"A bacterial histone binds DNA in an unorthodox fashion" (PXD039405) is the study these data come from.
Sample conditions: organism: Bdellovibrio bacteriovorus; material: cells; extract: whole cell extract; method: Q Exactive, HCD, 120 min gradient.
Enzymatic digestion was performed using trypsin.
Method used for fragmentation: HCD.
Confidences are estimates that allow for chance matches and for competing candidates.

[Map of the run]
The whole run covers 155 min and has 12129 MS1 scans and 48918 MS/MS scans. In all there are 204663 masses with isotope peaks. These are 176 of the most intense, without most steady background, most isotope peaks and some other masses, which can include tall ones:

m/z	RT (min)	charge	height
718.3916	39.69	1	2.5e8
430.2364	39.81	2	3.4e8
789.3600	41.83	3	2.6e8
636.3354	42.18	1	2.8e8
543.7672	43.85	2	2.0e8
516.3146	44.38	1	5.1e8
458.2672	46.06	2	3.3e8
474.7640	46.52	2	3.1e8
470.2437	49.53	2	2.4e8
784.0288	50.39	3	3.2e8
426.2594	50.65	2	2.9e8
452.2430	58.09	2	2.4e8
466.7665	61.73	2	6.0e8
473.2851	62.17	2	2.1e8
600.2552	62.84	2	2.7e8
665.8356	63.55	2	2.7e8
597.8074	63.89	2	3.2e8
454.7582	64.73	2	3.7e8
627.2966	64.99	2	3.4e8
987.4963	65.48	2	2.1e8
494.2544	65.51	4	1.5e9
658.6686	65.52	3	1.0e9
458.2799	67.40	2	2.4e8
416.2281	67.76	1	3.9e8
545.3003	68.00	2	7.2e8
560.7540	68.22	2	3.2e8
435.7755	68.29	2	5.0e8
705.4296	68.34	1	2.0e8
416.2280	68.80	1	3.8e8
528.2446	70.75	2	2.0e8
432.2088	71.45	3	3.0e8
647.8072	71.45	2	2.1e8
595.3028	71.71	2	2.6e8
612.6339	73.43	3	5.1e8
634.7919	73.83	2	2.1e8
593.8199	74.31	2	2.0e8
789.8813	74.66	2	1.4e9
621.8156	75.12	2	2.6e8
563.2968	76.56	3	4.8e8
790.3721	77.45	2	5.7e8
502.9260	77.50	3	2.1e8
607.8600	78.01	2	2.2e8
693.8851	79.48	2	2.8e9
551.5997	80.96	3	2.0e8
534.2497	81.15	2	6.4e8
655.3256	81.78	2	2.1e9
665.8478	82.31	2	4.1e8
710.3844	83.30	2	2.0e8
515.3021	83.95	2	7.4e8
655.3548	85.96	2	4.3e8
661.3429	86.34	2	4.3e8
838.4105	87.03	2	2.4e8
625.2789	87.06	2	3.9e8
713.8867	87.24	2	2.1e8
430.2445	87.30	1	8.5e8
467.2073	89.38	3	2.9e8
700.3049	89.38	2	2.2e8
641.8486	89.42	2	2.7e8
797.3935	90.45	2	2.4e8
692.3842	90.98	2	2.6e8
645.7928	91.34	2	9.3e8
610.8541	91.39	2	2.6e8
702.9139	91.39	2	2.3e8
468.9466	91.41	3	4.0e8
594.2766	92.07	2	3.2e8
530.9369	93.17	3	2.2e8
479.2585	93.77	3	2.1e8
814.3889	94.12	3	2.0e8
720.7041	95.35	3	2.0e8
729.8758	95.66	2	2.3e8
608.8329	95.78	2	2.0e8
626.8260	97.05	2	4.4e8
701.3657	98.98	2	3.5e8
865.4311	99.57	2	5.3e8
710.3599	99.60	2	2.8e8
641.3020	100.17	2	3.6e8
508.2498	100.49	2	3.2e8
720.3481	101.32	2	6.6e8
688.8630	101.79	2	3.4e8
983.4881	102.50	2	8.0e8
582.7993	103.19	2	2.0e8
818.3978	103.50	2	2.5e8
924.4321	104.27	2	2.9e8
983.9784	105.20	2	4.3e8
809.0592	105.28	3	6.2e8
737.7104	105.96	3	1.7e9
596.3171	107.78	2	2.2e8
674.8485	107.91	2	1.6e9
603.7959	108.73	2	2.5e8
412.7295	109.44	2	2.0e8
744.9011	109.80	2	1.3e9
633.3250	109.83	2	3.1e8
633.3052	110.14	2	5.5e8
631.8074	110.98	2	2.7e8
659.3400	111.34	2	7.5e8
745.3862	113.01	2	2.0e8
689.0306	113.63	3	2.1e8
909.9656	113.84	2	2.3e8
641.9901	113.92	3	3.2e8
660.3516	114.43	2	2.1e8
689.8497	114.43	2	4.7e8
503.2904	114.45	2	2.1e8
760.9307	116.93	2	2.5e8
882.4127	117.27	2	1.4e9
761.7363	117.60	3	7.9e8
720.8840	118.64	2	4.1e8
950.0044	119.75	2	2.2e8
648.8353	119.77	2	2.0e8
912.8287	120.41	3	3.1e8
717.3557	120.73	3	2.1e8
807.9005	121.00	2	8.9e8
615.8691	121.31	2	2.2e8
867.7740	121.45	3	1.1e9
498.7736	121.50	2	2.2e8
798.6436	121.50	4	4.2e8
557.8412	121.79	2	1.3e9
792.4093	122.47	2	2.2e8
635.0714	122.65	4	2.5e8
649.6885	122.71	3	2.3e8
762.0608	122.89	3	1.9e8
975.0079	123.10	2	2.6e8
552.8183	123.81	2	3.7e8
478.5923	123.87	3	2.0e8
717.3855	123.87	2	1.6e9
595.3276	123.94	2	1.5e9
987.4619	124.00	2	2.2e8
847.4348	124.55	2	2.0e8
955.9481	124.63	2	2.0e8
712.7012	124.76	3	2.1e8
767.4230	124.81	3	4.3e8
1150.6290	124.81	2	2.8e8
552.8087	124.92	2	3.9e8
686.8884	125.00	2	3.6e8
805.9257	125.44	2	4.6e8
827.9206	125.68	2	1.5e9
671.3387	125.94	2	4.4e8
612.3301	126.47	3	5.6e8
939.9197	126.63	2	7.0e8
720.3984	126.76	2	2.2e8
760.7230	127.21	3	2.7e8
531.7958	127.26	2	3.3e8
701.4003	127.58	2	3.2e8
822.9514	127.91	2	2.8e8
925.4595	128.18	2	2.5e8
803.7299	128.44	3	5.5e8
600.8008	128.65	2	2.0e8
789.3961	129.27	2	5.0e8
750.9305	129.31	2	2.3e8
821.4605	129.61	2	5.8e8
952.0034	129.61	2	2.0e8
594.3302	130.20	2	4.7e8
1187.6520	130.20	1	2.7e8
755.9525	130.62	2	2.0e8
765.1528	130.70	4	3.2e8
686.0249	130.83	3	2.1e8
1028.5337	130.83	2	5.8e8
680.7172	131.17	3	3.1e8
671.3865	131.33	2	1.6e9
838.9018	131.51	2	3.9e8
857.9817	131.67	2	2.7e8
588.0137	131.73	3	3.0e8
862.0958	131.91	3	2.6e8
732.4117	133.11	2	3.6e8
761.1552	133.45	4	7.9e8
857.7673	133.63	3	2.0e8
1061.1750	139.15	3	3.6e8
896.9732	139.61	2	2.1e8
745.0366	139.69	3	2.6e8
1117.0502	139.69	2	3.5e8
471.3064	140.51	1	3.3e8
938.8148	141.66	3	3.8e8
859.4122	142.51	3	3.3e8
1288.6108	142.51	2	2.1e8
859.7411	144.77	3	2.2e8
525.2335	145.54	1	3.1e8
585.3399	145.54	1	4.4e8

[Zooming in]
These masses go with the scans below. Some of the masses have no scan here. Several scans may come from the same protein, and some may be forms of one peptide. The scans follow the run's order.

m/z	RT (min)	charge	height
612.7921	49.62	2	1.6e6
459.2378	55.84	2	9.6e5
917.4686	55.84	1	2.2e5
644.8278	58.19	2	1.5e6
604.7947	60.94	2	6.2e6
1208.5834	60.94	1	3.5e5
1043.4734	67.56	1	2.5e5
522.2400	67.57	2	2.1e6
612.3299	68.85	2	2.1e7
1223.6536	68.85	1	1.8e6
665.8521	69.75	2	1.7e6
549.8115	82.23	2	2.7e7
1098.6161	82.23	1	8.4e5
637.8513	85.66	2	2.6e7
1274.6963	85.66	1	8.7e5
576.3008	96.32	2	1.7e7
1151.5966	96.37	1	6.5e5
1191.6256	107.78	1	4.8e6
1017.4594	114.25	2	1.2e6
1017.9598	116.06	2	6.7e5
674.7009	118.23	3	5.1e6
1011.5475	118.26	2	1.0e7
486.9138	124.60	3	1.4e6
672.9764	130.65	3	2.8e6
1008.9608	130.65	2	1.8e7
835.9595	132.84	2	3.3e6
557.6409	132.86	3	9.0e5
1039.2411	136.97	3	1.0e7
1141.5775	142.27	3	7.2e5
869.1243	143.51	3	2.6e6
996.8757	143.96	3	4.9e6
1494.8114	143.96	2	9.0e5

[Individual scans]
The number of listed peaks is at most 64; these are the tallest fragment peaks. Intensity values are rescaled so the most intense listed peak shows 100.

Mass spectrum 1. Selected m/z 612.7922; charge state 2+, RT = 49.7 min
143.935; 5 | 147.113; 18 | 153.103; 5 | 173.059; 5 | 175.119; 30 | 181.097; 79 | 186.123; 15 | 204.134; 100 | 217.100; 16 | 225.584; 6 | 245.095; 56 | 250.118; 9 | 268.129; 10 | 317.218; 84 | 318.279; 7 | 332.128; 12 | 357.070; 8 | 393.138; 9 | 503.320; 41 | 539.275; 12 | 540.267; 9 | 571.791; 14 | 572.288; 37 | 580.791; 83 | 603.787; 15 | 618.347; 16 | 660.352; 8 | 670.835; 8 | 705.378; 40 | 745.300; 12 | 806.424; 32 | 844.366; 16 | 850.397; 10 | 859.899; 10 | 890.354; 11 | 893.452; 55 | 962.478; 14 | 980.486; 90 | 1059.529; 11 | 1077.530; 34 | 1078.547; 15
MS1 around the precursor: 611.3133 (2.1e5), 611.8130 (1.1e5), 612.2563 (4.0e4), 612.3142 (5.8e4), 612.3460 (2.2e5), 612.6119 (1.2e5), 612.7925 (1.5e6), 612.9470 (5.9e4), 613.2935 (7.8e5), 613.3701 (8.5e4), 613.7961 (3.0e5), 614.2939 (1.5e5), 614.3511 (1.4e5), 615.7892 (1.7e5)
Top candidate: M[Oxidation]PSSTSDSVLGK, probability 99%
Source protein: Putative flp pilus assembly protein CpaB (CpaB, Q6MRH1)
Peak assignments:
- y1, 147.113
- b2-CH4SO, 181.097
- y2-H2O, 186.123
- y2, 204.134
- a2, 217.100
- b2, 245.095
- b3-CH4SO, 268.129
- y3, 317.218
- b3, 332.128
- y5, 503.320
- y11++, 539.275
- parent-CH4SO++, 580.791
- parent-H2O++, 603.787
- y6, 618.347
- y7, 705.378
- b8-CH4SO, 745.300
- y8, 806.424
- b9-CH4SO, 844.366
- b9-H2O, 890.354
- y9, 893.452
- y10-H2O, 962.478
- y10, 980.486
- y11-H2O, 1059.529
- y11, 1077.530

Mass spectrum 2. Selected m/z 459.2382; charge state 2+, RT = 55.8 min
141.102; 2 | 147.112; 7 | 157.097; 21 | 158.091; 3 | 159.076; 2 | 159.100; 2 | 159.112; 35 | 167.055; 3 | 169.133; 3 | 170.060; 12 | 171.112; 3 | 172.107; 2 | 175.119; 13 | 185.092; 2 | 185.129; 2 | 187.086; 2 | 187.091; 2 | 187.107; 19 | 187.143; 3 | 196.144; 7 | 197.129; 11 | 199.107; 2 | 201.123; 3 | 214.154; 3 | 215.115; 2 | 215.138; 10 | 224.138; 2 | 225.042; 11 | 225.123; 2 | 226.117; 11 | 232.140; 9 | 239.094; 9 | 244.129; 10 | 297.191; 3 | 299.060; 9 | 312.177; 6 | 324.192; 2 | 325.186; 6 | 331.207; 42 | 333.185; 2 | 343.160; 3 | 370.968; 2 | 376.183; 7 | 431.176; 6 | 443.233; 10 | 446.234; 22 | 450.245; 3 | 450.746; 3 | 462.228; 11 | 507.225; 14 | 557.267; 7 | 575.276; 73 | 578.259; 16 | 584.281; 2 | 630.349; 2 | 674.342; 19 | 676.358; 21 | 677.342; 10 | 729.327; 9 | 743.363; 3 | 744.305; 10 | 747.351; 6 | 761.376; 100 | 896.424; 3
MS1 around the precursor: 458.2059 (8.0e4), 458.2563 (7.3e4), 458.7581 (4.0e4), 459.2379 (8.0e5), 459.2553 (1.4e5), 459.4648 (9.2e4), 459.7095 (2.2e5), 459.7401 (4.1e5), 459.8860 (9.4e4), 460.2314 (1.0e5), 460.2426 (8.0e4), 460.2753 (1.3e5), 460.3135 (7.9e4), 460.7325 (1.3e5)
Top candidate: GVSVEDVGR, probability 99%
Source protein: Acriflavin resistance protein (acrD, Q6MNU1)
Peak assignments:
- b2, 157.097
- y1-NH3, 158.091
- VS-CO internal, 159.112
- y1, 175.119
- VS internal, 187.107
- y2-NH3, 215.115
- b3-H2O, 226.117
- y2, 232.140
- b3, 244.129
- b4-H2O, 325.186
- y3, 331.207
- SVED internal, 431.176
- y4, 446.234
- y5-H2O, 557.267
- y5, 575.276
- y6, 674.342
- y7, 761.376

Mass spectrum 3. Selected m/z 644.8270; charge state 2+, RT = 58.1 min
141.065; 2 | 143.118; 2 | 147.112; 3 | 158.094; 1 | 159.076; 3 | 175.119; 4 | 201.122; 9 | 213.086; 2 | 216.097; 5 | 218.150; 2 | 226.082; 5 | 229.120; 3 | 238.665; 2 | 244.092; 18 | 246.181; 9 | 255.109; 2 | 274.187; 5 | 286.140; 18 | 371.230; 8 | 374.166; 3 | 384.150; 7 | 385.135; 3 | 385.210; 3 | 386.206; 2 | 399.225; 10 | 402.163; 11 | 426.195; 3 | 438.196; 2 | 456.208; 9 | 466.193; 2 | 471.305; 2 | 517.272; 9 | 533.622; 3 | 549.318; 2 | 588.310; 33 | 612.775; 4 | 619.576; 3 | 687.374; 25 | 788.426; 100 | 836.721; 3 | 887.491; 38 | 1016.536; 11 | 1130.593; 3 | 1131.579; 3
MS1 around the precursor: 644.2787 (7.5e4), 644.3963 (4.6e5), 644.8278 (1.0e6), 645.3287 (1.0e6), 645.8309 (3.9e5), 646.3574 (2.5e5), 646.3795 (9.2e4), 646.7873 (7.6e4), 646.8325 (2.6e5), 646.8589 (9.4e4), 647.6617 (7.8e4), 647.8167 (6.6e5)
Top candidate: GTNEVTVANEVR, probability 99%
Source protein: Acriflavin resistance protein (acrD, Q6MNU1)
Peak assignments:
- b2-H2O, 141.065
- y1-NH3, 158.094
- b2, 159.076
- y1, 175.119
- VT internal, 201.122
- TN internal, 216.097
- NE-H2O internal, 226.082
- EV internal, 229.120
- NE internal, 244.092
- b3-H2O, 255.109
- y2, 274.187
- VTVA internal, 371.230
- a4, 374.166
- b4-H2O, 384.150
- b4-NH3, 385.135
- y3-NH3, 386.206
- b4, 402.163
- y4, 517.272
- y5, 588.310
- y6, 687.374
- y7, 788.426
- y8, 887.491
- y9, 1016.536

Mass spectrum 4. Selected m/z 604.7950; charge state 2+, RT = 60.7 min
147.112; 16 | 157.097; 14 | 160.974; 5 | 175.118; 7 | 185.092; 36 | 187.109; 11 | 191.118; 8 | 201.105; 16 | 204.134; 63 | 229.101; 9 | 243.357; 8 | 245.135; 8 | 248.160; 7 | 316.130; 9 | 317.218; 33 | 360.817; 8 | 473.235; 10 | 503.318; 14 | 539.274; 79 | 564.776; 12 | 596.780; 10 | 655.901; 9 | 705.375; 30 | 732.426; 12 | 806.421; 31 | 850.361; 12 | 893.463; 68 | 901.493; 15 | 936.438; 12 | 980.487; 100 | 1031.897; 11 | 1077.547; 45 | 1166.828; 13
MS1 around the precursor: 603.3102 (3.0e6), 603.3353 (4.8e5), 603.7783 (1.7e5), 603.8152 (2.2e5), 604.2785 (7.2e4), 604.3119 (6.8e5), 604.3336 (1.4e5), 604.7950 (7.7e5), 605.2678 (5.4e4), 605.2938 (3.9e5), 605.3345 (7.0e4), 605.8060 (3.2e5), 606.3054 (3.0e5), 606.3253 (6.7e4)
Against scan 1, the neutral mass is about 15.99 Da lighter. Shared peaks include that scan's y3, y5, y7, y8, y9, y10, y11 and y11++. Moved by the same mass: that scan's b2 to 229.101, b3 to 316.130.
Top candidate: MPSSTSDSVLGK, probability 99%
Source protein: Putative flp pilus assembly protein CpaB (CpaB, Q6MRH1)
Peak assignments:
- y1, 147.112
- PS-CO internal, 157.097
- PS internal, 185.092
- y2-NH3, 187.109
- a2, 201.105
- y2, 204.134
- b2, 229.101
- b3, 316.130
- y3, 317.218
- y5, 503.318
- y11++, 539.274
- y7, 705.375
- y8, 806.421
- y9, 893.463
- y10, 980.487
- y11, 1077.547

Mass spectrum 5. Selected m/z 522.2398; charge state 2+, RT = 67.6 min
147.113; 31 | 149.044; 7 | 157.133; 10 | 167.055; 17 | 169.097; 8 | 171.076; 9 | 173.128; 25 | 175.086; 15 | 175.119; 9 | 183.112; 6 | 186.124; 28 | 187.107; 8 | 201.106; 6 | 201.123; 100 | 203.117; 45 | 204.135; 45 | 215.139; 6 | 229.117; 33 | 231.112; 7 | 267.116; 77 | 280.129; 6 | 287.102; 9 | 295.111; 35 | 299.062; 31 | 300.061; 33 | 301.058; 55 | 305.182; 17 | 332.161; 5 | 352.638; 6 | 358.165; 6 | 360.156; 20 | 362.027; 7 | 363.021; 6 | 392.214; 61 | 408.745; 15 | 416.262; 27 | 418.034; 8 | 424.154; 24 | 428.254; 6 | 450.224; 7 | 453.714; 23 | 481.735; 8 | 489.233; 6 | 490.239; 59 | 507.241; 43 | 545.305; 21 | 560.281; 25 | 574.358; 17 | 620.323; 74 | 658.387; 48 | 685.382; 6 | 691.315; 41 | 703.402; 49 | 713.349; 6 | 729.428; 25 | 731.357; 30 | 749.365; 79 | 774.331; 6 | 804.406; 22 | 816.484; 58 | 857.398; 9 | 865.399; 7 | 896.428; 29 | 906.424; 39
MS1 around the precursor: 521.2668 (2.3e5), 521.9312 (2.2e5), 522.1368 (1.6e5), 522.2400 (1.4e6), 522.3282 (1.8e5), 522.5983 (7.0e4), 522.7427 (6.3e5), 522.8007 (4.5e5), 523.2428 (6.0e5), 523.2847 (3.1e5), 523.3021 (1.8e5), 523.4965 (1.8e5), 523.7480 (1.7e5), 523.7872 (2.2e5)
Top candidate: M[Oxidation]FELDSTGK, probability 99%
Source protein: Putative flp pilus assembly protein CpaB (CpaB, Q6MRH1)
Peak assignments:
- y1, 147.113
- y2-H2O, 186.124
- y2-NH3, 187.107
- y2, 204.135
- b2-CH4SO, 231.112
- a2, 267.116
- b2, 295.111
- y3, 305.182
- b3-CH4SO, 360.156
- y4, 392.214
- b3, 424.154
- y5-H2O, 489.233
- parent-CH4SO++, 490.239
- y5, 507.241
- y6, 620.323
- y7-H2O, 731.357
- y7, 749.365
- y8, 896.428

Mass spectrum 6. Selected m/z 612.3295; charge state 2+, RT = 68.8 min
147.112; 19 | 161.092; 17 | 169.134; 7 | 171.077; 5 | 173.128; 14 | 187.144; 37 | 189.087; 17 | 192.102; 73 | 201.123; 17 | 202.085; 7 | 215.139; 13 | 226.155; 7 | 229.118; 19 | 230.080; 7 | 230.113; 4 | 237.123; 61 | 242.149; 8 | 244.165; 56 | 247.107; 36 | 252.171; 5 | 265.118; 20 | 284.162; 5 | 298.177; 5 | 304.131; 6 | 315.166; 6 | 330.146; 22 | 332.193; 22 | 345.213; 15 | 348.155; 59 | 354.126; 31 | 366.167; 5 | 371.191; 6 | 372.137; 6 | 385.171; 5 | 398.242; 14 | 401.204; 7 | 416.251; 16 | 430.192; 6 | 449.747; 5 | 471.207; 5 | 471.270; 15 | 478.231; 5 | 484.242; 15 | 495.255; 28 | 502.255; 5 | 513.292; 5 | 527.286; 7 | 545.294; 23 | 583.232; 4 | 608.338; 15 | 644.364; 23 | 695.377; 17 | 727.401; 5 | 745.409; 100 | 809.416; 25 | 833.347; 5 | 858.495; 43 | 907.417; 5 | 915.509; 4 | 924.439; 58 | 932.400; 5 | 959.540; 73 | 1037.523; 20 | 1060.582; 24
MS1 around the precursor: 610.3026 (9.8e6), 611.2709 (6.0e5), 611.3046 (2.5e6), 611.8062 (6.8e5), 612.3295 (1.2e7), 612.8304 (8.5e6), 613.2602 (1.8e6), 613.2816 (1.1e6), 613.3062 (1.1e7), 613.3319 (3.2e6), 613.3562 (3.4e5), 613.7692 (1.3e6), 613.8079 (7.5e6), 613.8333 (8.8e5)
Top candidate: YTTITVEATPK, probability 99%
Source protein: Putative flp pilus assembly protein CpaB (CpaB, Q6MRH1)
Peak assignments:
- y1, 147.112
- TV-CO internal, 173.128
- TI-CO internal, 187.144
- TV internal, 201.123
- TI internal, 215.139
- y2-H2O, 226.155
- VE internal, 229.118
- a2, 237.123
- y2, 244.165
- b2-H2O, 247.107
- b2, 265.118
- y3, 345.213
- b3-H2O, 348.155
- b3, 366.167
- y4-H2O, 398.242
- TVEA internal, 401.204
- y4, 416.251
- y9-H2O++, 471.270
- y5-H2O, 527.286
- y5, 545.294
- y6, 644.364
- y7-H2O, 727.401
- y7, 745.409
- y8, 858.495
- y9, 959.540
- y10, 1060.582

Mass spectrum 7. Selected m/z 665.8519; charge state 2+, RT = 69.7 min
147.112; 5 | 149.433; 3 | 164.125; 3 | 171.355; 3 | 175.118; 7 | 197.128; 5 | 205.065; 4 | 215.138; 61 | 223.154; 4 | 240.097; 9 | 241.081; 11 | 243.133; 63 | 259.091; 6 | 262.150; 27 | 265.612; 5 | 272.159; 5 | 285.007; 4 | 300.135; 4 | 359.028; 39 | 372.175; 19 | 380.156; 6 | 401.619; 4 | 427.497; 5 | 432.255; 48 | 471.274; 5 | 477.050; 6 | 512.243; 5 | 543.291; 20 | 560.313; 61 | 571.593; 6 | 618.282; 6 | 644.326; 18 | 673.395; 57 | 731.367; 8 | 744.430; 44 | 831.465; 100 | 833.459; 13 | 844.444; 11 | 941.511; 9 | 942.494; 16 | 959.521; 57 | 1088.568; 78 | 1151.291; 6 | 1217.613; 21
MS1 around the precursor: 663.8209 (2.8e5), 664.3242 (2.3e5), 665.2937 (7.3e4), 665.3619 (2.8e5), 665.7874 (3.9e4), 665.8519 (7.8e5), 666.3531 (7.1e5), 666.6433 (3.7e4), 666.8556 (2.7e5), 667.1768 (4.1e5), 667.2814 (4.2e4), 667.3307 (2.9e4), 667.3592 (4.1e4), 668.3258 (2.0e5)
Top candidate: IEEQSAIQGISR, probability 99%
Source protein: Acriflavin resistance protein (acrD, Q6MNU1)
Peak assignments:
- y1, 175.118
- a2, 215.138
- EE-H2O internal, 241.081
- b2, 243.133
- EE internal, 259.091
- y2, 262.150
- SAI internal, 272.159
- b3, 372.175
- y4, 432.255
- y5-NH3, 543.291
- y5, 560.313
- y6, 673.395
- y7, 744.430
- y8, 831.465
- y9-H2O, 941.511
- y9-NH3, 942.494
- y9, 959.521
- y10, 1088.568
- y11, 1217.613

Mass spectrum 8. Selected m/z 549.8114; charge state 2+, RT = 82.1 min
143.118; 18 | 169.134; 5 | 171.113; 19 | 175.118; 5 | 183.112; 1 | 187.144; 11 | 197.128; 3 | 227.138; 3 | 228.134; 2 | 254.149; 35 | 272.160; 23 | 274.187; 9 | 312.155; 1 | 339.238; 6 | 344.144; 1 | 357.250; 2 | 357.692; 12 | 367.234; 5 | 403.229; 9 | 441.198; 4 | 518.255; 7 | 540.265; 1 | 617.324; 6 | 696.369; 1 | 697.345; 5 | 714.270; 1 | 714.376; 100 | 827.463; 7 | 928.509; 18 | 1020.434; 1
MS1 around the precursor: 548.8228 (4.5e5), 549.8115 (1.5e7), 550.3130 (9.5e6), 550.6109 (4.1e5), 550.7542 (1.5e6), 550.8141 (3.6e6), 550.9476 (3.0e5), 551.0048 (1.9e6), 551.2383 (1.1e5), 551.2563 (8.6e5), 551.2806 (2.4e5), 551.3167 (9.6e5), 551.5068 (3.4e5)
Top candidate: AVTIPVDEVR, probability 99%
Source protein: Putative flp pilus assembly protein CpaB (CpaB, Q6MRH1)
Peak assignments:
- a2, 143.118
- PV-CO internal, 169.134
- b2, 171.113
- y1, 175.118
- PV internal, 197.128
- b3-H2O, 254.149
- b3, 272.160
- y2, 274.187
- PVD internal, 312.155
- VDE internal, 344.144
- y6++, 357.692
- b4-H2O, 367.234
- y3, 403.229
- PVDE internal, 441.198
- y4, 518.255
- PVDEV internal, 540.265
- y5, 617.324
- y6-H2O, 696.369
- y6-NH3, 697.345
- y6, 714.376
- y7, 827.463
- y8, 928.509

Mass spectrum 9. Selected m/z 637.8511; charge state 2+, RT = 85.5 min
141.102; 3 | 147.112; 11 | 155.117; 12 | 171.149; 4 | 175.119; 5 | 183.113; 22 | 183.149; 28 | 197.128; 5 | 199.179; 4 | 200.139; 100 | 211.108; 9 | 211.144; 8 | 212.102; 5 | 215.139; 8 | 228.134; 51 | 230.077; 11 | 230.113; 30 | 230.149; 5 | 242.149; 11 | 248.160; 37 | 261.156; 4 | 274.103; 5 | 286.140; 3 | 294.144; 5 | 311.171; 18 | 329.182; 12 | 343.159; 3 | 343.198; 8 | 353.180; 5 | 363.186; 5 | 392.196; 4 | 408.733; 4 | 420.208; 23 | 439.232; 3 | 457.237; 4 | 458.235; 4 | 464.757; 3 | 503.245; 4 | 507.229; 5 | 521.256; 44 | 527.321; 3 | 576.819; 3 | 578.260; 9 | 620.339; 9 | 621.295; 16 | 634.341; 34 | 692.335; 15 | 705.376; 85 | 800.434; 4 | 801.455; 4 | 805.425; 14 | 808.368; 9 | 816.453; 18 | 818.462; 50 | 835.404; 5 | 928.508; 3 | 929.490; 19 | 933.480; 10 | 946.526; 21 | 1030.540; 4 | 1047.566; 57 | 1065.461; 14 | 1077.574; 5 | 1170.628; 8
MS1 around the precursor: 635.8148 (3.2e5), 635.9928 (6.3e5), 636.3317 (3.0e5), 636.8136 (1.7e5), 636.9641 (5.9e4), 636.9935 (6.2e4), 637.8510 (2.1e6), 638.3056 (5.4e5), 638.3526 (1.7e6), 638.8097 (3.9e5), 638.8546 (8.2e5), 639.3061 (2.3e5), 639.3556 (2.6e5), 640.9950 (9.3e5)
Top candidate: NLTQIALTGDTK, probability 99%
Source protein: Putative flp pilus assembly protein CpaB (CpaB, Q6MRH1)
Peak assignments:
- y1, 147.112
- LT-H2O internal, 197.128
- a2, 200.139
- b2-NH3, 211.108
- TQ-H2O internal, 212.102
- LT internal, 215.139
- b2, 228.134
- TQ internal, 230.113
- y2-H2O, 230.149
- QI internal, 242.149
- y2, 248.160
- TGD internal, 274.103
- b3-H2O, 311.171
- b3, 329.182
- LTQ internal, 343.198
- y3, 363.186
- y4, 420.208
- b4-H2O, 439.232
- b4, 457.237
- y9-H2O++, 464.757
- y5-H2O, 503.245
- y5, 521.256
- y6, 634.341
- y7, 705.376
- y8, 818.462
- y9-H2O, 928.508
- y9-NH3, 929.490
- y9, 946.526
- y10-NH3, 1030.540
- y10, 1047.566

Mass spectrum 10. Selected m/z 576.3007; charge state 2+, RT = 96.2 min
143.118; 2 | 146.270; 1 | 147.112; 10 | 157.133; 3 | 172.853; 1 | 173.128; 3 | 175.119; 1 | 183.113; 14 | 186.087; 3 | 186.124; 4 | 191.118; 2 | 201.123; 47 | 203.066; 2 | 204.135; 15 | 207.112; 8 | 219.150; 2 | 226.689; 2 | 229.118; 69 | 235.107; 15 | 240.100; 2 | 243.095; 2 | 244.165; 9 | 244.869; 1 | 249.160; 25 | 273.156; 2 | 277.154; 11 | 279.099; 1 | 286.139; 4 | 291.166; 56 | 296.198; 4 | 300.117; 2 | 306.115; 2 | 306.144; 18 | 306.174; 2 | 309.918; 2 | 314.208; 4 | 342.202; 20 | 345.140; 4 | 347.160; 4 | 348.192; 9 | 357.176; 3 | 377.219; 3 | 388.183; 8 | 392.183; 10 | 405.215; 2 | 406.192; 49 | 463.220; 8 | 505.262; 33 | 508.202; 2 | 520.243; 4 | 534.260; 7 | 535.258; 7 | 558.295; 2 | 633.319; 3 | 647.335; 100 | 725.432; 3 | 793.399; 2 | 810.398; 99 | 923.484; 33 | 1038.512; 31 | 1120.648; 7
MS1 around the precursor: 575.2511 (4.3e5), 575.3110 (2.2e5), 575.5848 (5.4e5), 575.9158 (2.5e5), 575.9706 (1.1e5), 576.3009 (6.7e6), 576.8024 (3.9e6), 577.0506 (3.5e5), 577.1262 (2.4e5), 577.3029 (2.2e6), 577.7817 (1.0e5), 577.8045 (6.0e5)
Top candidate: IDIYAAVDSGK, probability 99%
Source protein: Putative flp pilus assembly protein CpaB (CpaB, Q6MRH1)
Peak assignments:
- y1, 147.112
- y2-H2O, 186.124
- a2, 201.123
- DS internal, 203.066
- y2, 204.135
- YA-CO internal, 207.112
- b2, 229.118
- YA internal, 235.107
- IY-CO internal, 249.160
- y3-H2O, 273.156
- IY internal, 277.154
- AVD internal, 286.139
- y3, 291.166
- YAA internal, 306.144
- a3, 314.208
- b3, 342.202
- IYA internal, 348.192
- AAVD internal, 357.176
- y4-H2O, 388.183
- DIY internal, 392.183
- YAAV internal, 405.215
- y4, 406.192
- DIYA internal, 463.220
- b4, 505.262
- b5-H2O, 558.295
- b6, 647.335
- y8, 810.398
- y9, 923.484
- y10, 1038.512

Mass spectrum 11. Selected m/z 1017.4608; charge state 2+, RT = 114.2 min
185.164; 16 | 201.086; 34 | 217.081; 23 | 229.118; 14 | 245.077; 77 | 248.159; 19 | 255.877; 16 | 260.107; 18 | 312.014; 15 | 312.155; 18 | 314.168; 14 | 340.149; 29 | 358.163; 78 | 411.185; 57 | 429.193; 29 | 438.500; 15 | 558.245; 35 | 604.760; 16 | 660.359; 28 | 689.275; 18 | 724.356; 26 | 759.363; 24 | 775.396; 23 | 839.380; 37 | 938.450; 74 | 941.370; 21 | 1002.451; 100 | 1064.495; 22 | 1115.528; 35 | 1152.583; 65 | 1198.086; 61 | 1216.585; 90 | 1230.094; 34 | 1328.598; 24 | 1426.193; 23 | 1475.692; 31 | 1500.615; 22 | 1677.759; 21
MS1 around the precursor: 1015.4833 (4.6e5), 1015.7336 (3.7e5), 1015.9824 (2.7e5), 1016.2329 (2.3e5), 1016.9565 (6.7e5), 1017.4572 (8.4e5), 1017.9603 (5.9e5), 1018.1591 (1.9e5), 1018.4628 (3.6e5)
Top candidate: EDIAEMQTIYDTM[Oxidation]VETK selected as M+1, probability 99%
Source protein: Putative flp pilus assembly protein CpaB (CpaB, Q6MRH1)
Peak assignments:
- AE internal, 201.086
- a2, 217.081
- DI internal, 229.118
- b2, 245.077
- y2, 248.159
- MQ internal, 260.107
- b3-H2O, 340.149
- b3, 358.163
- b4-H2O, 411.185
- b4, 429.193
- b5, 558.245
- y6-CH4SO, 660.359
- b6, 689.275
- y6, 724.356
- y7, 839.380
- y8-CH4SO, 938.450
- y8, 1002.451
- y9, 1115.528
- y10-CH4SO, 1152.583
- y10, 1216.585
- y12, 1475.692

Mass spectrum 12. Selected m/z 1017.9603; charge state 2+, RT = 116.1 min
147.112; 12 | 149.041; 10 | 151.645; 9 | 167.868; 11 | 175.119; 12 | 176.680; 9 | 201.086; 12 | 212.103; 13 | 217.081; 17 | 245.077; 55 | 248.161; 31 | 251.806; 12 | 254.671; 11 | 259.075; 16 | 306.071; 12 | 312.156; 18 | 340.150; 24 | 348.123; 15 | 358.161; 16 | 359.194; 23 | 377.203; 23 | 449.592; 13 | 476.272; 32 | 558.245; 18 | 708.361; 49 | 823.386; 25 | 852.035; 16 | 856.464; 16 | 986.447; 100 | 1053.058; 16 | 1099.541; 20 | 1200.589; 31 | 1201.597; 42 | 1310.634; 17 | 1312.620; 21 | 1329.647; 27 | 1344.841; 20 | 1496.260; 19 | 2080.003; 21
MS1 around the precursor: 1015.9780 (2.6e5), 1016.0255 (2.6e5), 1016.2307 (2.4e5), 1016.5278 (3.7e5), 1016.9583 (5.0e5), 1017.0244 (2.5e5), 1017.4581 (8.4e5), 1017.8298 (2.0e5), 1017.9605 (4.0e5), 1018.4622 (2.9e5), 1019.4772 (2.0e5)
Top candidate: EDIAEM[Oxidation]QTIYDTMVETK selected as M+2, probability 99%
Source protein: Putative flp pilus assembly protein CpaB (CpaB, Q6MRH1)
Peak assignments:
- y1, 147.112
- AE internal, 201.086
- a2, 217.081
- b2, 245.077
- y2, 248.161
- b3-H2O, 340.150
- AEM[Oxidation] internal, 348.123
- b3, 358.161
- y3-H2O, 359.194
- y3, 377.203
- y4, 476.272
- b5, 558.245
- y6, 708.361
- y7, 823.386
- y8, 986.447
- y9, 1099.541
- y10, 1200.589
- y10 iso1, 1201.597
- y11-H2O, 1310.634

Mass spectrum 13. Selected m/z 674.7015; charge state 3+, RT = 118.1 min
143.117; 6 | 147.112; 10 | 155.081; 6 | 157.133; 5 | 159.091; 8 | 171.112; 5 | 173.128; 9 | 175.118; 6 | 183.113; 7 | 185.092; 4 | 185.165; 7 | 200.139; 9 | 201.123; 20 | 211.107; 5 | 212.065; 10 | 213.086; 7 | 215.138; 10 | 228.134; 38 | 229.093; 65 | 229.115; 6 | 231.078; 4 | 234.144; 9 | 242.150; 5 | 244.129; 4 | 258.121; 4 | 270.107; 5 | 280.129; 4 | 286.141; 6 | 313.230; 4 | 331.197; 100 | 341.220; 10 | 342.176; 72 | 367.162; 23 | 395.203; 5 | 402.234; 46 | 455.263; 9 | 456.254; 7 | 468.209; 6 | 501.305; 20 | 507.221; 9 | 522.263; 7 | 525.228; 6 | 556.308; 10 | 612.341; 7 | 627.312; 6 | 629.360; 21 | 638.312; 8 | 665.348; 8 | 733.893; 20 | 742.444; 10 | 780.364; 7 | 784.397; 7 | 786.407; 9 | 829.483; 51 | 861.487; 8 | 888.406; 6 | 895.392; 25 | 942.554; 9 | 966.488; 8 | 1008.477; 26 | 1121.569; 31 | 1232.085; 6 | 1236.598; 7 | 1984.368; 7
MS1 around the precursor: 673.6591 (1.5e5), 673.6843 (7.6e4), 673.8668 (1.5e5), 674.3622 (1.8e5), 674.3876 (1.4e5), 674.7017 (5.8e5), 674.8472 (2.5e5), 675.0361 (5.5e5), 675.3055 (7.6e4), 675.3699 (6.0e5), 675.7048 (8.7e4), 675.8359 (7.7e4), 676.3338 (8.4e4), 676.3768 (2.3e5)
Top candidate: NNLLTPGPDTGISLQVAPSK, probability 99%
Source protein: Putative flp pilus assembly protein CpaB (CpaB, Q6MRH1)
Peak assignments:
- GI-CO internal, 143.117
- y1, 147.112
- PG internal, 155.081
- GI internal, 171.112
- IS-CO internal, 173.128
- IS-H2O internal, 183.113
- PS internal, 185.092
- NL-CO internal, 200.139
- IS internal, 201.123
- b2-NH3, 212.065
- PD internal, 213.086
- LT internal, 215.138
- NL internal, 228.134
- b2, 229.093
- y2, 234.144
- y5-H2O++, 242.150
- GPD internal, 270.107
- y3, 331.197
- NLL internal, 341.220
- b3, 342.176
- PGPD internal, 367.162
- y4, 402.234
- b4, 455.263
- PGPDT internal, 468.209
- y5, 501.305
- PGPDTG internal, 525.228
- b5, 556.308
- y6, 629.360
- y15++, 733.893
- y7, 742.444
- y8, 829.483
- y9, 942.554

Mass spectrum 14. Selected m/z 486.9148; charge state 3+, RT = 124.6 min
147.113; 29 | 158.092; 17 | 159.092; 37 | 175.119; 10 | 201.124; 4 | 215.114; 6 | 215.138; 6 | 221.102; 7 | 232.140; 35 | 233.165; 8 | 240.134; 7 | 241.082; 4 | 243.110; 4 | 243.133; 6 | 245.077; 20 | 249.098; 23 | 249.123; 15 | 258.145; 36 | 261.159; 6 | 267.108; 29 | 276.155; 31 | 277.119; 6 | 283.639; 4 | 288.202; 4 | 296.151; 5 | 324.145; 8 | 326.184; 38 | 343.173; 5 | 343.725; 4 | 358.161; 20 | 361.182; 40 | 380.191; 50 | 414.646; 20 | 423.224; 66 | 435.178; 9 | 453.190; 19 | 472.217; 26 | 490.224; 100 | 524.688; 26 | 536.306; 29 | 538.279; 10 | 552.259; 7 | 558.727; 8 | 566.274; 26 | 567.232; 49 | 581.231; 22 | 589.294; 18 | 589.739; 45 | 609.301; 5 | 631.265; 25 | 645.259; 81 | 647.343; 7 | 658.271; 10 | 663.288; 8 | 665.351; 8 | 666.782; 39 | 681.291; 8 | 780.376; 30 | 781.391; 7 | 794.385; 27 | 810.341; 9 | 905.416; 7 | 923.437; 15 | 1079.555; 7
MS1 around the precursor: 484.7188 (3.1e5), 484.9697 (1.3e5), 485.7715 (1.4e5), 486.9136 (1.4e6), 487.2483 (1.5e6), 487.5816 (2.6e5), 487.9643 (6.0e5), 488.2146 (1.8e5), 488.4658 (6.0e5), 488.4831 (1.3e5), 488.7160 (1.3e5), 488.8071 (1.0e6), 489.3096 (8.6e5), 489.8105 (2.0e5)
Top candidate: LEHWLDELFEK, probability 99%
Source protein: Acriflavin resistance protein (acrD, Q6MNU1)
Peak assignments:
- y1, 147.113
- W immonium, 159.092
- a2, 215.138
- b2, 243.133
- y2-H2O, 258.145
- y2, 276.155
- b4++, 283.639
- LDE internal, 358.161
- b3, 380.191
- y3, 423.224
- EHW-H2O internal, 435.178
- EHW internal, 453.190
- y4, 536.306
- a4, 538.279
- HWLD internal, 552.259
- b4, 566.274
- y5-H2O, 647.343
- y5, 665.351
- y6, 780.376
- b6, 794.385
- b7-H2O, 905.416
- b7, 923.437
- y8, 1079.555

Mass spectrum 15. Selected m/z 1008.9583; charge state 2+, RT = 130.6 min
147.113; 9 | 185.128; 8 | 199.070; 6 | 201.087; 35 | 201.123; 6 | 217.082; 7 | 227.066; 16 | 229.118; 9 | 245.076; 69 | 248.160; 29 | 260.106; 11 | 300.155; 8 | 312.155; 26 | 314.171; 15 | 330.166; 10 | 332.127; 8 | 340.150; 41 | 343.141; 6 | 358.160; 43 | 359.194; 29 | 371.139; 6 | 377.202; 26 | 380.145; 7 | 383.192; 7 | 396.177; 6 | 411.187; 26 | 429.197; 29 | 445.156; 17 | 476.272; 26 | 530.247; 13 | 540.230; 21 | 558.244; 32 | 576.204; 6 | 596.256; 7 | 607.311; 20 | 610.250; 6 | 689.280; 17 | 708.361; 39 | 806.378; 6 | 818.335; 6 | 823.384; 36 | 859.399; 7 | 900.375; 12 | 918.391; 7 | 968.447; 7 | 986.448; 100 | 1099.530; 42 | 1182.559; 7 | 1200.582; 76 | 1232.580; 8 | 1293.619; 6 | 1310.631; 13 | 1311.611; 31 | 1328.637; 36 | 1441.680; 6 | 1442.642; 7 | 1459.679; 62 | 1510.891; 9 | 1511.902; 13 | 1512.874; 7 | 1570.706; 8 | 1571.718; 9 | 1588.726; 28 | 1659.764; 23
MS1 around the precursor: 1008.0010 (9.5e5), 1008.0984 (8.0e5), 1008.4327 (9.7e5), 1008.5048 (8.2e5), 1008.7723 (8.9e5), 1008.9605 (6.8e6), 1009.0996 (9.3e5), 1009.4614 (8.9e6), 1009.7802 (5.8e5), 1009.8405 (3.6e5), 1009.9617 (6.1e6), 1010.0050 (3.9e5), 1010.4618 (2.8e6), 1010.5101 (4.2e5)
Top candidate: EDIAEMQTIYDTMVETK, probability 99%
Source protein: Putative flp pilus assembly protein CpaB (CpaB, Q6MRH1)
Peak assignments:
- y1, 147.113
- IA internal, 185.128
- AE internal, 201.087
- DI-CO internal, 201.123
- a2, 217.082
- b2-H2O, 227.066
- DI internal, 229.118
- b2, 245.076
- y2, 248.160
- MQ internal, 260.106
- DIA internal, 300.155
- IAE internal, 314.171
- a3, 330.166
- AEM internal, 332.127
- b3-H2O, 340.150
- b3, 358.160
- y3-H2O, 359.194
- y3, 377.202
- YDT internal, 380.145
- b4-H2O, 411.187
- b4, 429.197
- y4, 476.272
- a5, 530.247
- b5-H2O, 540.230
- b5, 558.244
- y5, 607.311
- b6, 689.280
- y6, 708.361
- y7, 823.384
- b8-H2O, 900.375
- b8, 918.391
- y8-H2O, 968.447
- y8, 986.448
- y9, 1099.530
- y10-H2O, 1182.559
- y10, 1200.582
- y11-H2O, 1310.631
- y11-NH3, 1311.611
- y11, 1328.637
- y12-H2O, 1441.680
- y12-NH3, 1442.642
- y12, 1459.679
- y13-H2O, 1570.706
- y13-H2O iso1, 1571.718
- y13, 1588.726
- y14, 1659.764

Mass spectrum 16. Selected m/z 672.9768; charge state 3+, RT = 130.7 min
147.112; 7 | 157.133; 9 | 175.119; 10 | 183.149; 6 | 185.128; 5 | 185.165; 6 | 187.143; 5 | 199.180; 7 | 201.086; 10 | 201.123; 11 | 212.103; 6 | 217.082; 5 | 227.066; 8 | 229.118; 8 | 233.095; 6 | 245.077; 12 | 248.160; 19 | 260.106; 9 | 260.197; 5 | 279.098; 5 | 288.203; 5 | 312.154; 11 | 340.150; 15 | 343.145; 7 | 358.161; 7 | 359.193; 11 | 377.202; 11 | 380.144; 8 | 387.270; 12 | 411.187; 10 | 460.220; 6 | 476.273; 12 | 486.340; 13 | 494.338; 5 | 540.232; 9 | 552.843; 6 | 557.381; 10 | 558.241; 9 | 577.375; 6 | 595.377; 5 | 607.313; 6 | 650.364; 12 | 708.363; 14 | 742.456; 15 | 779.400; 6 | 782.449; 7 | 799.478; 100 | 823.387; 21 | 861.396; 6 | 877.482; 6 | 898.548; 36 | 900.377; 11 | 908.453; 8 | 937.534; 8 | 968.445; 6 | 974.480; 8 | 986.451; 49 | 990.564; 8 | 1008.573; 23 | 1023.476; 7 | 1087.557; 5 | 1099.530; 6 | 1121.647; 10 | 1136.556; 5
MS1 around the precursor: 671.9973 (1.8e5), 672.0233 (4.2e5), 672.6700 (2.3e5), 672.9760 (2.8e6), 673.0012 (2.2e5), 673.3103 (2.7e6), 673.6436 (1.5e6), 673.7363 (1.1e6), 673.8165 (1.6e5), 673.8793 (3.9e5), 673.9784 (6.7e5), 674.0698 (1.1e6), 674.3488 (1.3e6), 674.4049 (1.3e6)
The same neutral mass as scan 15, in a different charge state and at about the same time. The peaks in common include that scan's y2, y3, y4, y5, y6, y7, y8 and y9.
Top candidate: EDIAEMQTIYDTMVETK, probability 99%
Source protein: Putative flp pilus assembly protein CpaB (CpaB, Q6MRH1)
Peak assignments:
- y1, 147.112
- a2, 217.082
- b2-H2O, 227.066
- b2, 245.077
- y2, 248.160
- b3-H2O, 340.150
- b3, 358.161
- y3-H2O, 359.193
- y3, 377.202
- YDT internal, 380.144
- b4-H2O, 411.187
- y4, 476.273
- b5-H2O, 540.232
- b5, 558.241
- y5, 607.313
- y6, 708.363
- y7, 823.387
- b8-H2O, 900.377
- y8-H2O, 968.445
- y8, 986.451
- y9, 1099.530
Probable second peptide in the scan: ILGPITIGDGALVGANAVVIR (3+), giving y1 175.119, y2 288.203, y3 387.270, y4 486.340, b5 494.338, y5 557.381, b6 595.377, y7 742.456, y8 799.478, y9 898.548, b10 937.534, b11 1008.573

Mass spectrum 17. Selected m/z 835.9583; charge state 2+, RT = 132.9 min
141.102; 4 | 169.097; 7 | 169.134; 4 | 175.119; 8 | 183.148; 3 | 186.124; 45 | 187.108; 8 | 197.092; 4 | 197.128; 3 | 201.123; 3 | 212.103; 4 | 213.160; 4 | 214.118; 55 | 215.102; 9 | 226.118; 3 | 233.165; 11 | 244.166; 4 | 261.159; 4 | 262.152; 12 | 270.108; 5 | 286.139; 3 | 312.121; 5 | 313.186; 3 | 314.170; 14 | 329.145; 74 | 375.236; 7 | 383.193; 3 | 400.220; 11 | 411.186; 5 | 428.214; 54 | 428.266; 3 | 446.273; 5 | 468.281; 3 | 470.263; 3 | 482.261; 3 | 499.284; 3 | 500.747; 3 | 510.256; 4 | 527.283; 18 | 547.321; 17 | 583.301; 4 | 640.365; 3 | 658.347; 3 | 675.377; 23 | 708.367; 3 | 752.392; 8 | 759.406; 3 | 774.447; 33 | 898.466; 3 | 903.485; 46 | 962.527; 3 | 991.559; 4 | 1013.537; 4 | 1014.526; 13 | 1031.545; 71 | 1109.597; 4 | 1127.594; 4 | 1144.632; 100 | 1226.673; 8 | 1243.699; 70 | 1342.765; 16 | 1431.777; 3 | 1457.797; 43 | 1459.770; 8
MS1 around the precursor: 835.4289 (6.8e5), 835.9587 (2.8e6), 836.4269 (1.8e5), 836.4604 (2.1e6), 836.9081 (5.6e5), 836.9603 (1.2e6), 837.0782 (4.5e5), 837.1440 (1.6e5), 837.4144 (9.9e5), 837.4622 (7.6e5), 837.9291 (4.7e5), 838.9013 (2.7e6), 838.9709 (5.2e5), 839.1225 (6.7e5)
Top candidate: NVDVVLQEVQTALSR, probability 99%
Source protein: Acriflavin resistance protein (acrD, Q6MNU1)
Peak assignments:
- y1, 175.119
- a2, 186.124
- VD-CO internal, 187.108
- b2-NH3, 197.092
- LS internal, 201.123
- VL internal, 213.160
- b2, 214.118
- VD internal, 215.102
- y2, 262.152
- b3-NH3, 312.121
- VDV internal, 314.170
- b3, 329.145
- y3, 375.236
- a4, 400.220
- b4-NH3, 411.186
- b4, 428.214
- y4-H2O, 428.266
- y4, 446.273
- VLQE internal, 470.263
- a5, 499.284
- b5-NH3, 510.256
- b5, 527.283
- y5, 547.321
- b6, 640.365
- y6-NH3, 658.347
- y6, 675.377
- y7, 774.447
- y8, 903.485
- y9-H2O, 1013.537
- y9-NH3, 1014.526
- y9, 1031.545
- y10-NH3, 1127.594
- y10, 1144.632
- y11-NH3, 1226.673
- y11, 1243.699
- y12, 1342.765
- y13, 1457.797

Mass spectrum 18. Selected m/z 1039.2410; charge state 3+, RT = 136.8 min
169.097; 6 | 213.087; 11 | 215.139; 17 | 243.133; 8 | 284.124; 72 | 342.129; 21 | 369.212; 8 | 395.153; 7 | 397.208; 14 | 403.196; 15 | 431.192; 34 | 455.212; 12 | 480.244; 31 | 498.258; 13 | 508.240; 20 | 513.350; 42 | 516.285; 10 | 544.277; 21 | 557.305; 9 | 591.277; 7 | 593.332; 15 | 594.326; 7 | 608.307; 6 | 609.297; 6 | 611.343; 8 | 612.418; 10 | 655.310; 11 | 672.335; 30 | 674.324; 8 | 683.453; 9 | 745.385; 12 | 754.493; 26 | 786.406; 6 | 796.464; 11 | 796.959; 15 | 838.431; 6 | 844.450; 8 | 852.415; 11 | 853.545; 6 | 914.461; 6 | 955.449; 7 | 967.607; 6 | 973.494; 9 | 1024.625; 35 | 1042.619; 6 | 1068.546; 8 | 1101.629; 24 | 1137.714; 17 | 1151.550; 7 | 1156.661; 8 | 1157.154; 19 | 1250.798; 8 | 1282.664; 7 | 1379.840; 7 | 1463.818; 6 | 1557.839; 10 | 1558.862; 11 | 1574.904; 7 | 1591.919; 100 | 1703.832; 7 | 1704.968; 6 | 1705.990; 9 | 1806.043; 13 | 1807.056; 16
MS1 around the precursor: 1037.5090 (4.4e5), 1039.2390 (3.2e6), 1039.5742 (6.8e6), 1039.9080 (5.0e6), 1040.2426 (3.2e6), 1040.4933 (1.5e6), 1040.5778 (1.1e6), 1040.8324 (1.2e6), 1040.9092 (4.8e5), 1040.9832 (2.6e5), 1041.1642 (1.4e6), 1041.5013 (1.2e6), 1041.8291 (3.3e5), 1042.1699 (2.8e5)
Top candidate: ELPADFIQPDAITIPDEIIGNVAAVPIRK, probability 99%
Source protein: Putative flp pilus assembly protein CpaB (CpaB, Q6MRH1)
Peak assignments:
- PA internal, 169.097
- PD internal, 213.087
- a2, 215.139
- b2, 243.133
- PAD internal, 284.124
- PDE internal, 342.129
- LPAD internal, 397.208
- PADF internal, 431.192
- IPDE internal, 455.212
- PDAIT internal, 498.258
- b5-H2O, 508.240
- y4, 513.350
- PADFI internal, 544.277
- PDAITI internal, 611.343
- y5, 612.418
- b6-H2O, 655.310
- PADFIQ internal, 672.335
- y6, 683.453
- y7, 754.493
- b7, 786.406
- y15++, 796.464
- y15++ iso1, 796.959
- b8, 914.461
- y9, 967.607
- y10, 1024.625
- y21++, 1101.629
- y11, 1137.714
- y22-H2O++, 1156.661
- y22-NH3++, 1157.154
- y12, 1250.798
- y13, 1379.840
- y15-NH3, 1574.904
- y15, 1591.919
- y17, 1806.043
- y17 iso1, 1807.056

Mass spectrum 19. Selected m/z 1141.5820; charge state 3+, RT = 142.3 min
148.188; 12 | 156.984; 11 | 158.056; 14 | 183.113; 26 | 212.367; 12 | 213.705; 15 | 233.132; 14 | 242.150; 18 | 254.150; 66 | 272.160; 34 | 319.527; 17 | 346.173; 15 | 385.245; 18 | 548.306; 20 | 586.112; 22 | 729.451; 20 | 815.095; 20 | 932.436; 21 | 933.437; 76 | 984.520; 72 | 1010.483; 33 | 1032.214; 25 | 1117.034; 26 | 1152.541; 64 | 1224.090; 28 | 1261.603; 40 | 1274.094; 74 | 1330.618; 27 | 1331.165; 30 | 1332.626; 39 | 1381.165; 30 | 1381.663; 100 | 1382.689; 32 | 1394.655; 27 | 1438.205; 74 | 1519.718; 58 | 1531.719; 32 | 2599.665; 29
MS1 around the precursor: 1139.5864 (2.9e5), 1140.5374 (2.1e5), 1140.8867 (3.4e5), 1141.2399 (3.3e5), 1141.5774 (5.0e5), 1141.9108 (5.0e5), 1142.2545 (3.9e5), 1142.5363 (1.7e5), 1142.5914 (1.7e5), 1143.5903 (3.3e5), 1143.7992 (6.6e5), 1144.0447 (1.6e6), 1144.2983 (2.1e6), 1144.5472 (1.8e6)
Top candidate: LSALYLTLTDVVDAISSQHLESAAGQFTEGER selected as M+1, probability 80% or LSALYLTLTDVVDAISSQ[Deamidated]HLESAAGQFTEGER, probability 5%
Source protein: Acriflavin resistance protein (acrD, Q6MNU1)
Peak assignments, taking the likeliest candidate:
- b2-H2O, 183.113
- b3-H2O, 254.150
- b3, 272.160
- b4, 385.245
- b5, 548.306
- y11, 1152.541
- y24++, 1274.094
- y25++, 1330.618
- y26++, 1381.165
- y26++ iso1, 1381.663
- y13, 1394.655
- y14, 1531.719

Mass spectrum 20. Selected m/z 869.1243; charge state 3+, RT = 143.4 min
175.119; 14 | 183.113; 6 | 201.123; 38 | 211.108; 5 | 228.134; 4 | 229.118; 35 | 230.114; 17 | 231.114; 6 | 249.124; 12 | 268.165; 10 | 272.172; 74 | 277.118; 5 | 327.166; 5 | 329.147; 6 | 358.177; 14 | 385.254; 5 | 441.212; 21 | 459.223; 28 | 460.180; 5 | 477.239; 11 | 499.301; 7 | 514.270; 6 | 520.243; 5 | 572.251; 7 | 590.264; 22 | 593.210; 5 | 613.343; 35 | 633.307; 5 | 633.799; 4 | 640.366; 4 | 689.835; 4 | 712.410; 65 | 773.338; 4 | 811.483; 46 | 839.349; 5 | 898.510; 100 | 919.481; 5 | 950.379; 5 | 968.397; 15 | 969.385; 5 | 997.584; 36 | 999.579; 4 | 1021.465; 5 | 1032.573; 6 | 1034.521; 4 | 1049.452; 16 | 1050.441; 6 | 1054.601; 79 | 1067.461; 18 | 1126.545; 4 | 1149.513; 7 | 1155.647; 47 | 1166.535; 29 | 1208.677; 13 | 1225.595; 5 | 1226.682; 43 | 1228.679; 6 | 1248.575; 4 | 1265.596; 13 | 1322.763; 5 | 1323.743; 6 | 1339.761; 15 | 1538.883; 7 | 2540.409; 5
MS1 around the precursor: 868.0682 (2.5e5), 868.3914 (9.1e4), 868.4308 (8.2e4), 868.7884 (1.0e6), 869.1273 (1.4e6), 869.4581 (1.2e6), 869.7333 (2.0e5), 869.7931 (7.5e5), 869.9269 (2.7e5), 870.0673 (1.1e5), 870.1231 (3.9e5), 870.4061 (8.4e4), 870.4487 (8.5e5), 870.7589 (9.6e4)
Top candidate: EVFTMMNDVVVLATGVSVVNNIPR selected as M+1, probability 99%
Source protein: Putative flp pilus assembly protein CpaB (CpaB, Q6MRH1)
Peak assignments:
- y1, 175.119
- a2, 201.123
- b2-H2O, 211.108
- NI internal, 228.134
- b2, 229.118
- ATG internal, 230.114
- FT-H2O internal, 231.114
- FT internal, 249.124
- y2, 272.172
- NDV internal, 329.147
- b3-H2O, 358.177
- y3, 385.254
- b4-H2O, 459.223
- b4, 477.239
- y4, 499.301
- b5-H2O, 590.264
- y5, 613.343
- y6, 712.410
- y7, 811.483
- y8, 898.510
- b8-H2O, 950.379
- b8, 968.397
- y9, 997.584
- b9-H2O, 1049.452
- b9-NH3, 1050.441
- y10, 1054.601
- b9, 1067.461
- b10-NH3, 1149.513
- y11, 1155.647
- b10, 1166.535
- y12-H2O, 1208.677
- y12, 1226.682
- b11-NH3, 1248.575
- b11, 1265.596
- y13-NH3, 1322.763
- y13, 1339.761

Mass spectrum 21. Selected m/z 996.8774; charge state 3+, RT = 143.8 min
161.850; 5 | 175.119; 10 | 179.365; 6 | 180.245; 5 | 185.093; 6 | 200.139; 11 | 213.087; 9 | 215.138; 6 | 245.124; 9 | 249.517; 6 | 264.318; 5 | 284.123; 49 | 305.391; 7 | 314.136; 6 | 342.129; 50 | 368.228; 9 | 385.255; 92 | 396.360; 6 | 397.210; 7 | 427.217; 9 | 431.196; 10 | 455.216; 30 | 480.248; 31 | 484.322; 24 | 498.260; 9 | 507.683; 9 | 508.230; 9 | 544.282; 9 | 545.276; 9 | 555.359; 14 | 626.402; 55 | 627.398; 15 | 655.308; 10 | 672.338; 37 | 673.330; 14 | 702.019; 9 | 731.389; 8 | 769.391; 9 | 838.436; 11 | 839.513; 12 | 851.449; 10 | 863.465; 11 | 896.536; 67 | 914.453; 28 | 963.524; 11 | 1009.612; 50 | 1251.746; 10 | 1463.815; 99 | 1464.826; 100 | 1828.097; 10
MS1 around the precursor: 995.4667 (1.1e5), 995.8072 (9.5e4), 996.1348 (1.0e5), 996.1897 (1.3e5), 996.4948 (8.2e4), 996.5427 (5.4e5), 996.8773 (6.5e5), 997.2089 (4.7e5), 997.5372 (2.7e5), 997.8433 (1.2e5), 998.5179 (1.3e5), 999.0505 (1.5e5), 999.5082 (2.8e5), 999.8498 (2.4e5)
Top candidate: ELPADFIQPDAITIPDEIIGNVAAVPIR selected as M+1, probability 90%
Source protein: Putative flp pilus assembly protein CpaB (CpaB, Q6MRH1)
Peak assignments:
- y1, 175.119
- PD-CO internal, 185.093
- PD internal, 213.087
- a2, 215.138
- PAD internal, 284.123
- PDE internal, 342.129
- y3-NH3, 368.228
- y3, 385.255
- LPAD internal, 397.210
- TIPD internal, 427.217
- IPDE internal, 455.216
- y4, 484.322
- b5-H2O, 508.230
- y5, 555.359
- y6, 626.402
- b6-H2O, 655.308
- PADFIQ internal, 672.338
- b6, 673.330
- y8, 839.513
- y9, 896.536
- b8, 914.453
- y10, 1009.612
- y12, 1251.746
- y14, 1463.815
- y14 iso1, 1464.826

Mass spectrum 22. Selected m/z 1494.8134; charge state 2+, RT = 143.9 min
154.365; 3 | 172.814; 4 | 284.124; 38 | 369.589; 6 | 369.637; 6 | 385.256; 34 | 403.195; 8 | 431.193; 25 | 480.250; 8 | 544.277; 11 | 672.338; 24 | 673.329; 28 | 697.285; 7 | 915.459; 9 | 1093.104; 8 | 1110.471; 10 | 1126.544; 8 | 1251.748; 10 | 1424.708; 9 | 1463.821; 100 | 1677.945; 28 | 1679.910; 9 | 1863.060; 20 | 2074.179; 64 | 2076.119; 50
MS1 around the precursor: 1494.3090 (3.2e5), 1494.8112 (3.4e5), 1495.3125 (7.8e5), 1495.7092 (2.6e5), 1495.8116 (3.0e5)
Top candidate: ELPADFIQPDAITIPDEIIGNVAAVPIR selected as M+1, probability 90%
Source protein: Putative flp pilus assembly protein CpaB (CpaB, Q6MRH1)
Peak assignments:
- PAD internal, 284.124
- y3, 385.256
- PADF internal, 431.193
- PADFI internal, 544.277
- PADFIQ internal, 672.338
- b6, 673.329
- y21-NH3++, 1093.104
- b10, 1126.544
- y12, 1251.748
- y14, 1463.821
- y16, 1677.945
- y20, 2074.179

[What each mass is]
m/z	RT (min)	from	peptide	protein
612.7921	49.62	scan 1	M[Oxidation]PSSTSDSVLGK	CpaB
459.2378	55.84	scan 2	GVSVEDVGR	acrD
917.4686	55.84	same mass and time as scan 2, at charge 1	GVSVEDVGR	acrD
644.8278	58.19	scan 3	GTNEVTVANEVR	acrD
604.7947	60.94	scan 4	MPSSTSDSVLGK	CpaB
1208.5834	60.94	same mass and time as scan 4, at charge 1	MPSSTSDSVLGK	CpaB
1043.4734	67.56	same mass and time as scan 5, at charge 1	M[Oxidation]FELDSTGK	CpaB
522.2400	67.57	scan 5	M[Oxidation]FELDSTGK	CpaB
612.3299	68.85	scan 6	YTTITVEATPK	CpaB
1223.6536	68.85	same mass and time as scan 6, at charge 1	YTTITVEATPK	CpaB
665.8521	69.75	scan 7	IEEQSAIQGISR	acrD
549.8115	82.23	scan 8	AVTIPVDEVR	CpaB
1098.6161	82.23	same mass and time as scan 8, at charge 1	AVTIPVDEVR	CpaB
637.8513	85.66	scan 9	NLTQIALTGDTK	CpaB
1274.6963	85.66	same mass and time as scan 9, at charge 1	NLTQIALTGDTK	CpaB
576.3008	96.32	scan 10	IDIYAAVDSGK	CpaB
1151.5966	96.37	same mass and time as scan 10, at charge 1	IDIYAAVDSGK	CpaB
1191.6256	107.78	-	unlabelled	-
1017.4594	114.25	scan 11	EDIAEMQTIYDTM[Oxidation]VETK selected as M+1	CpaB
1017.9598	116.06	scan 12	EDIAEM[Oxidation]QTIYDTMVETK selected as M+2	CpaB
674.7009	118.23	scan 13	NNLLTPGPDTGISLQVAPSK	CpaB
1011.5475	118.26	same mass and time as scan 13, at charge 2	NNLLTPGPDTGISLQVAPSK	CpaB
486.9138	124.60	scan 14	LEHWLDELFEK	acrD
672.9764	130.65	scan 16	EDIAEMQTIYDTMVETK	CpaB
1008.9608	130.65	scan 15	EDIAEMQTIYDTMVETK	CpaB
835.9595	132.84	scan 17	NVDVVLQEVQTALSR	acrD
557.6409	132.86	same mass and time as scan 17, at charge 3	NVDVVLQEVQTALSR	acrD
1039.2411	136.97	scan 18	ELPADFIQPDAITIPDEIIGNVAAVPIRK	CpaB
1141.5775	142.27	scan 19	LSALYLTLTDVVDAISSQHLESAAGQFTEGER selected as M+1 (uncertain)	acrD
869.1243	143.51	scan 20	EVFTMMNDVVVLATGVSVVNNIPR selected as M+1	CpaB
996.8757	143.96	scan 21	ELPADFIQPDAITIPDEIIGNVAAVPIR selected as M+1	CpaB
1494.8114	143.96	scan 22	ELPADFIQPDAITIPDEIIGNVAAVPIR selected as M+1	CpaB

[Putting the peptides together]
- Scans 1, 4, 5, 6, 8, 9, 10, 11, 12, 13, 15, 16, 18, 20, 21 and 22: 11 peptides of Putative flp pilus assembly protein CpaB (CpaB, Q6MRH1). These scans cover residues 49-94, 101-120, 122-131, 143-153, 160-215 and 247-258 of its 301 residues.
- Scans 2, 3, 7, 14, 17 and 19: 6 peptides of Acriflavin resistance protein (acrD, Q6MNU1). These scans cover residues 111-125, 201-232, 302-313, 511-521, 731-739 and 798-809 of its 1033 residues.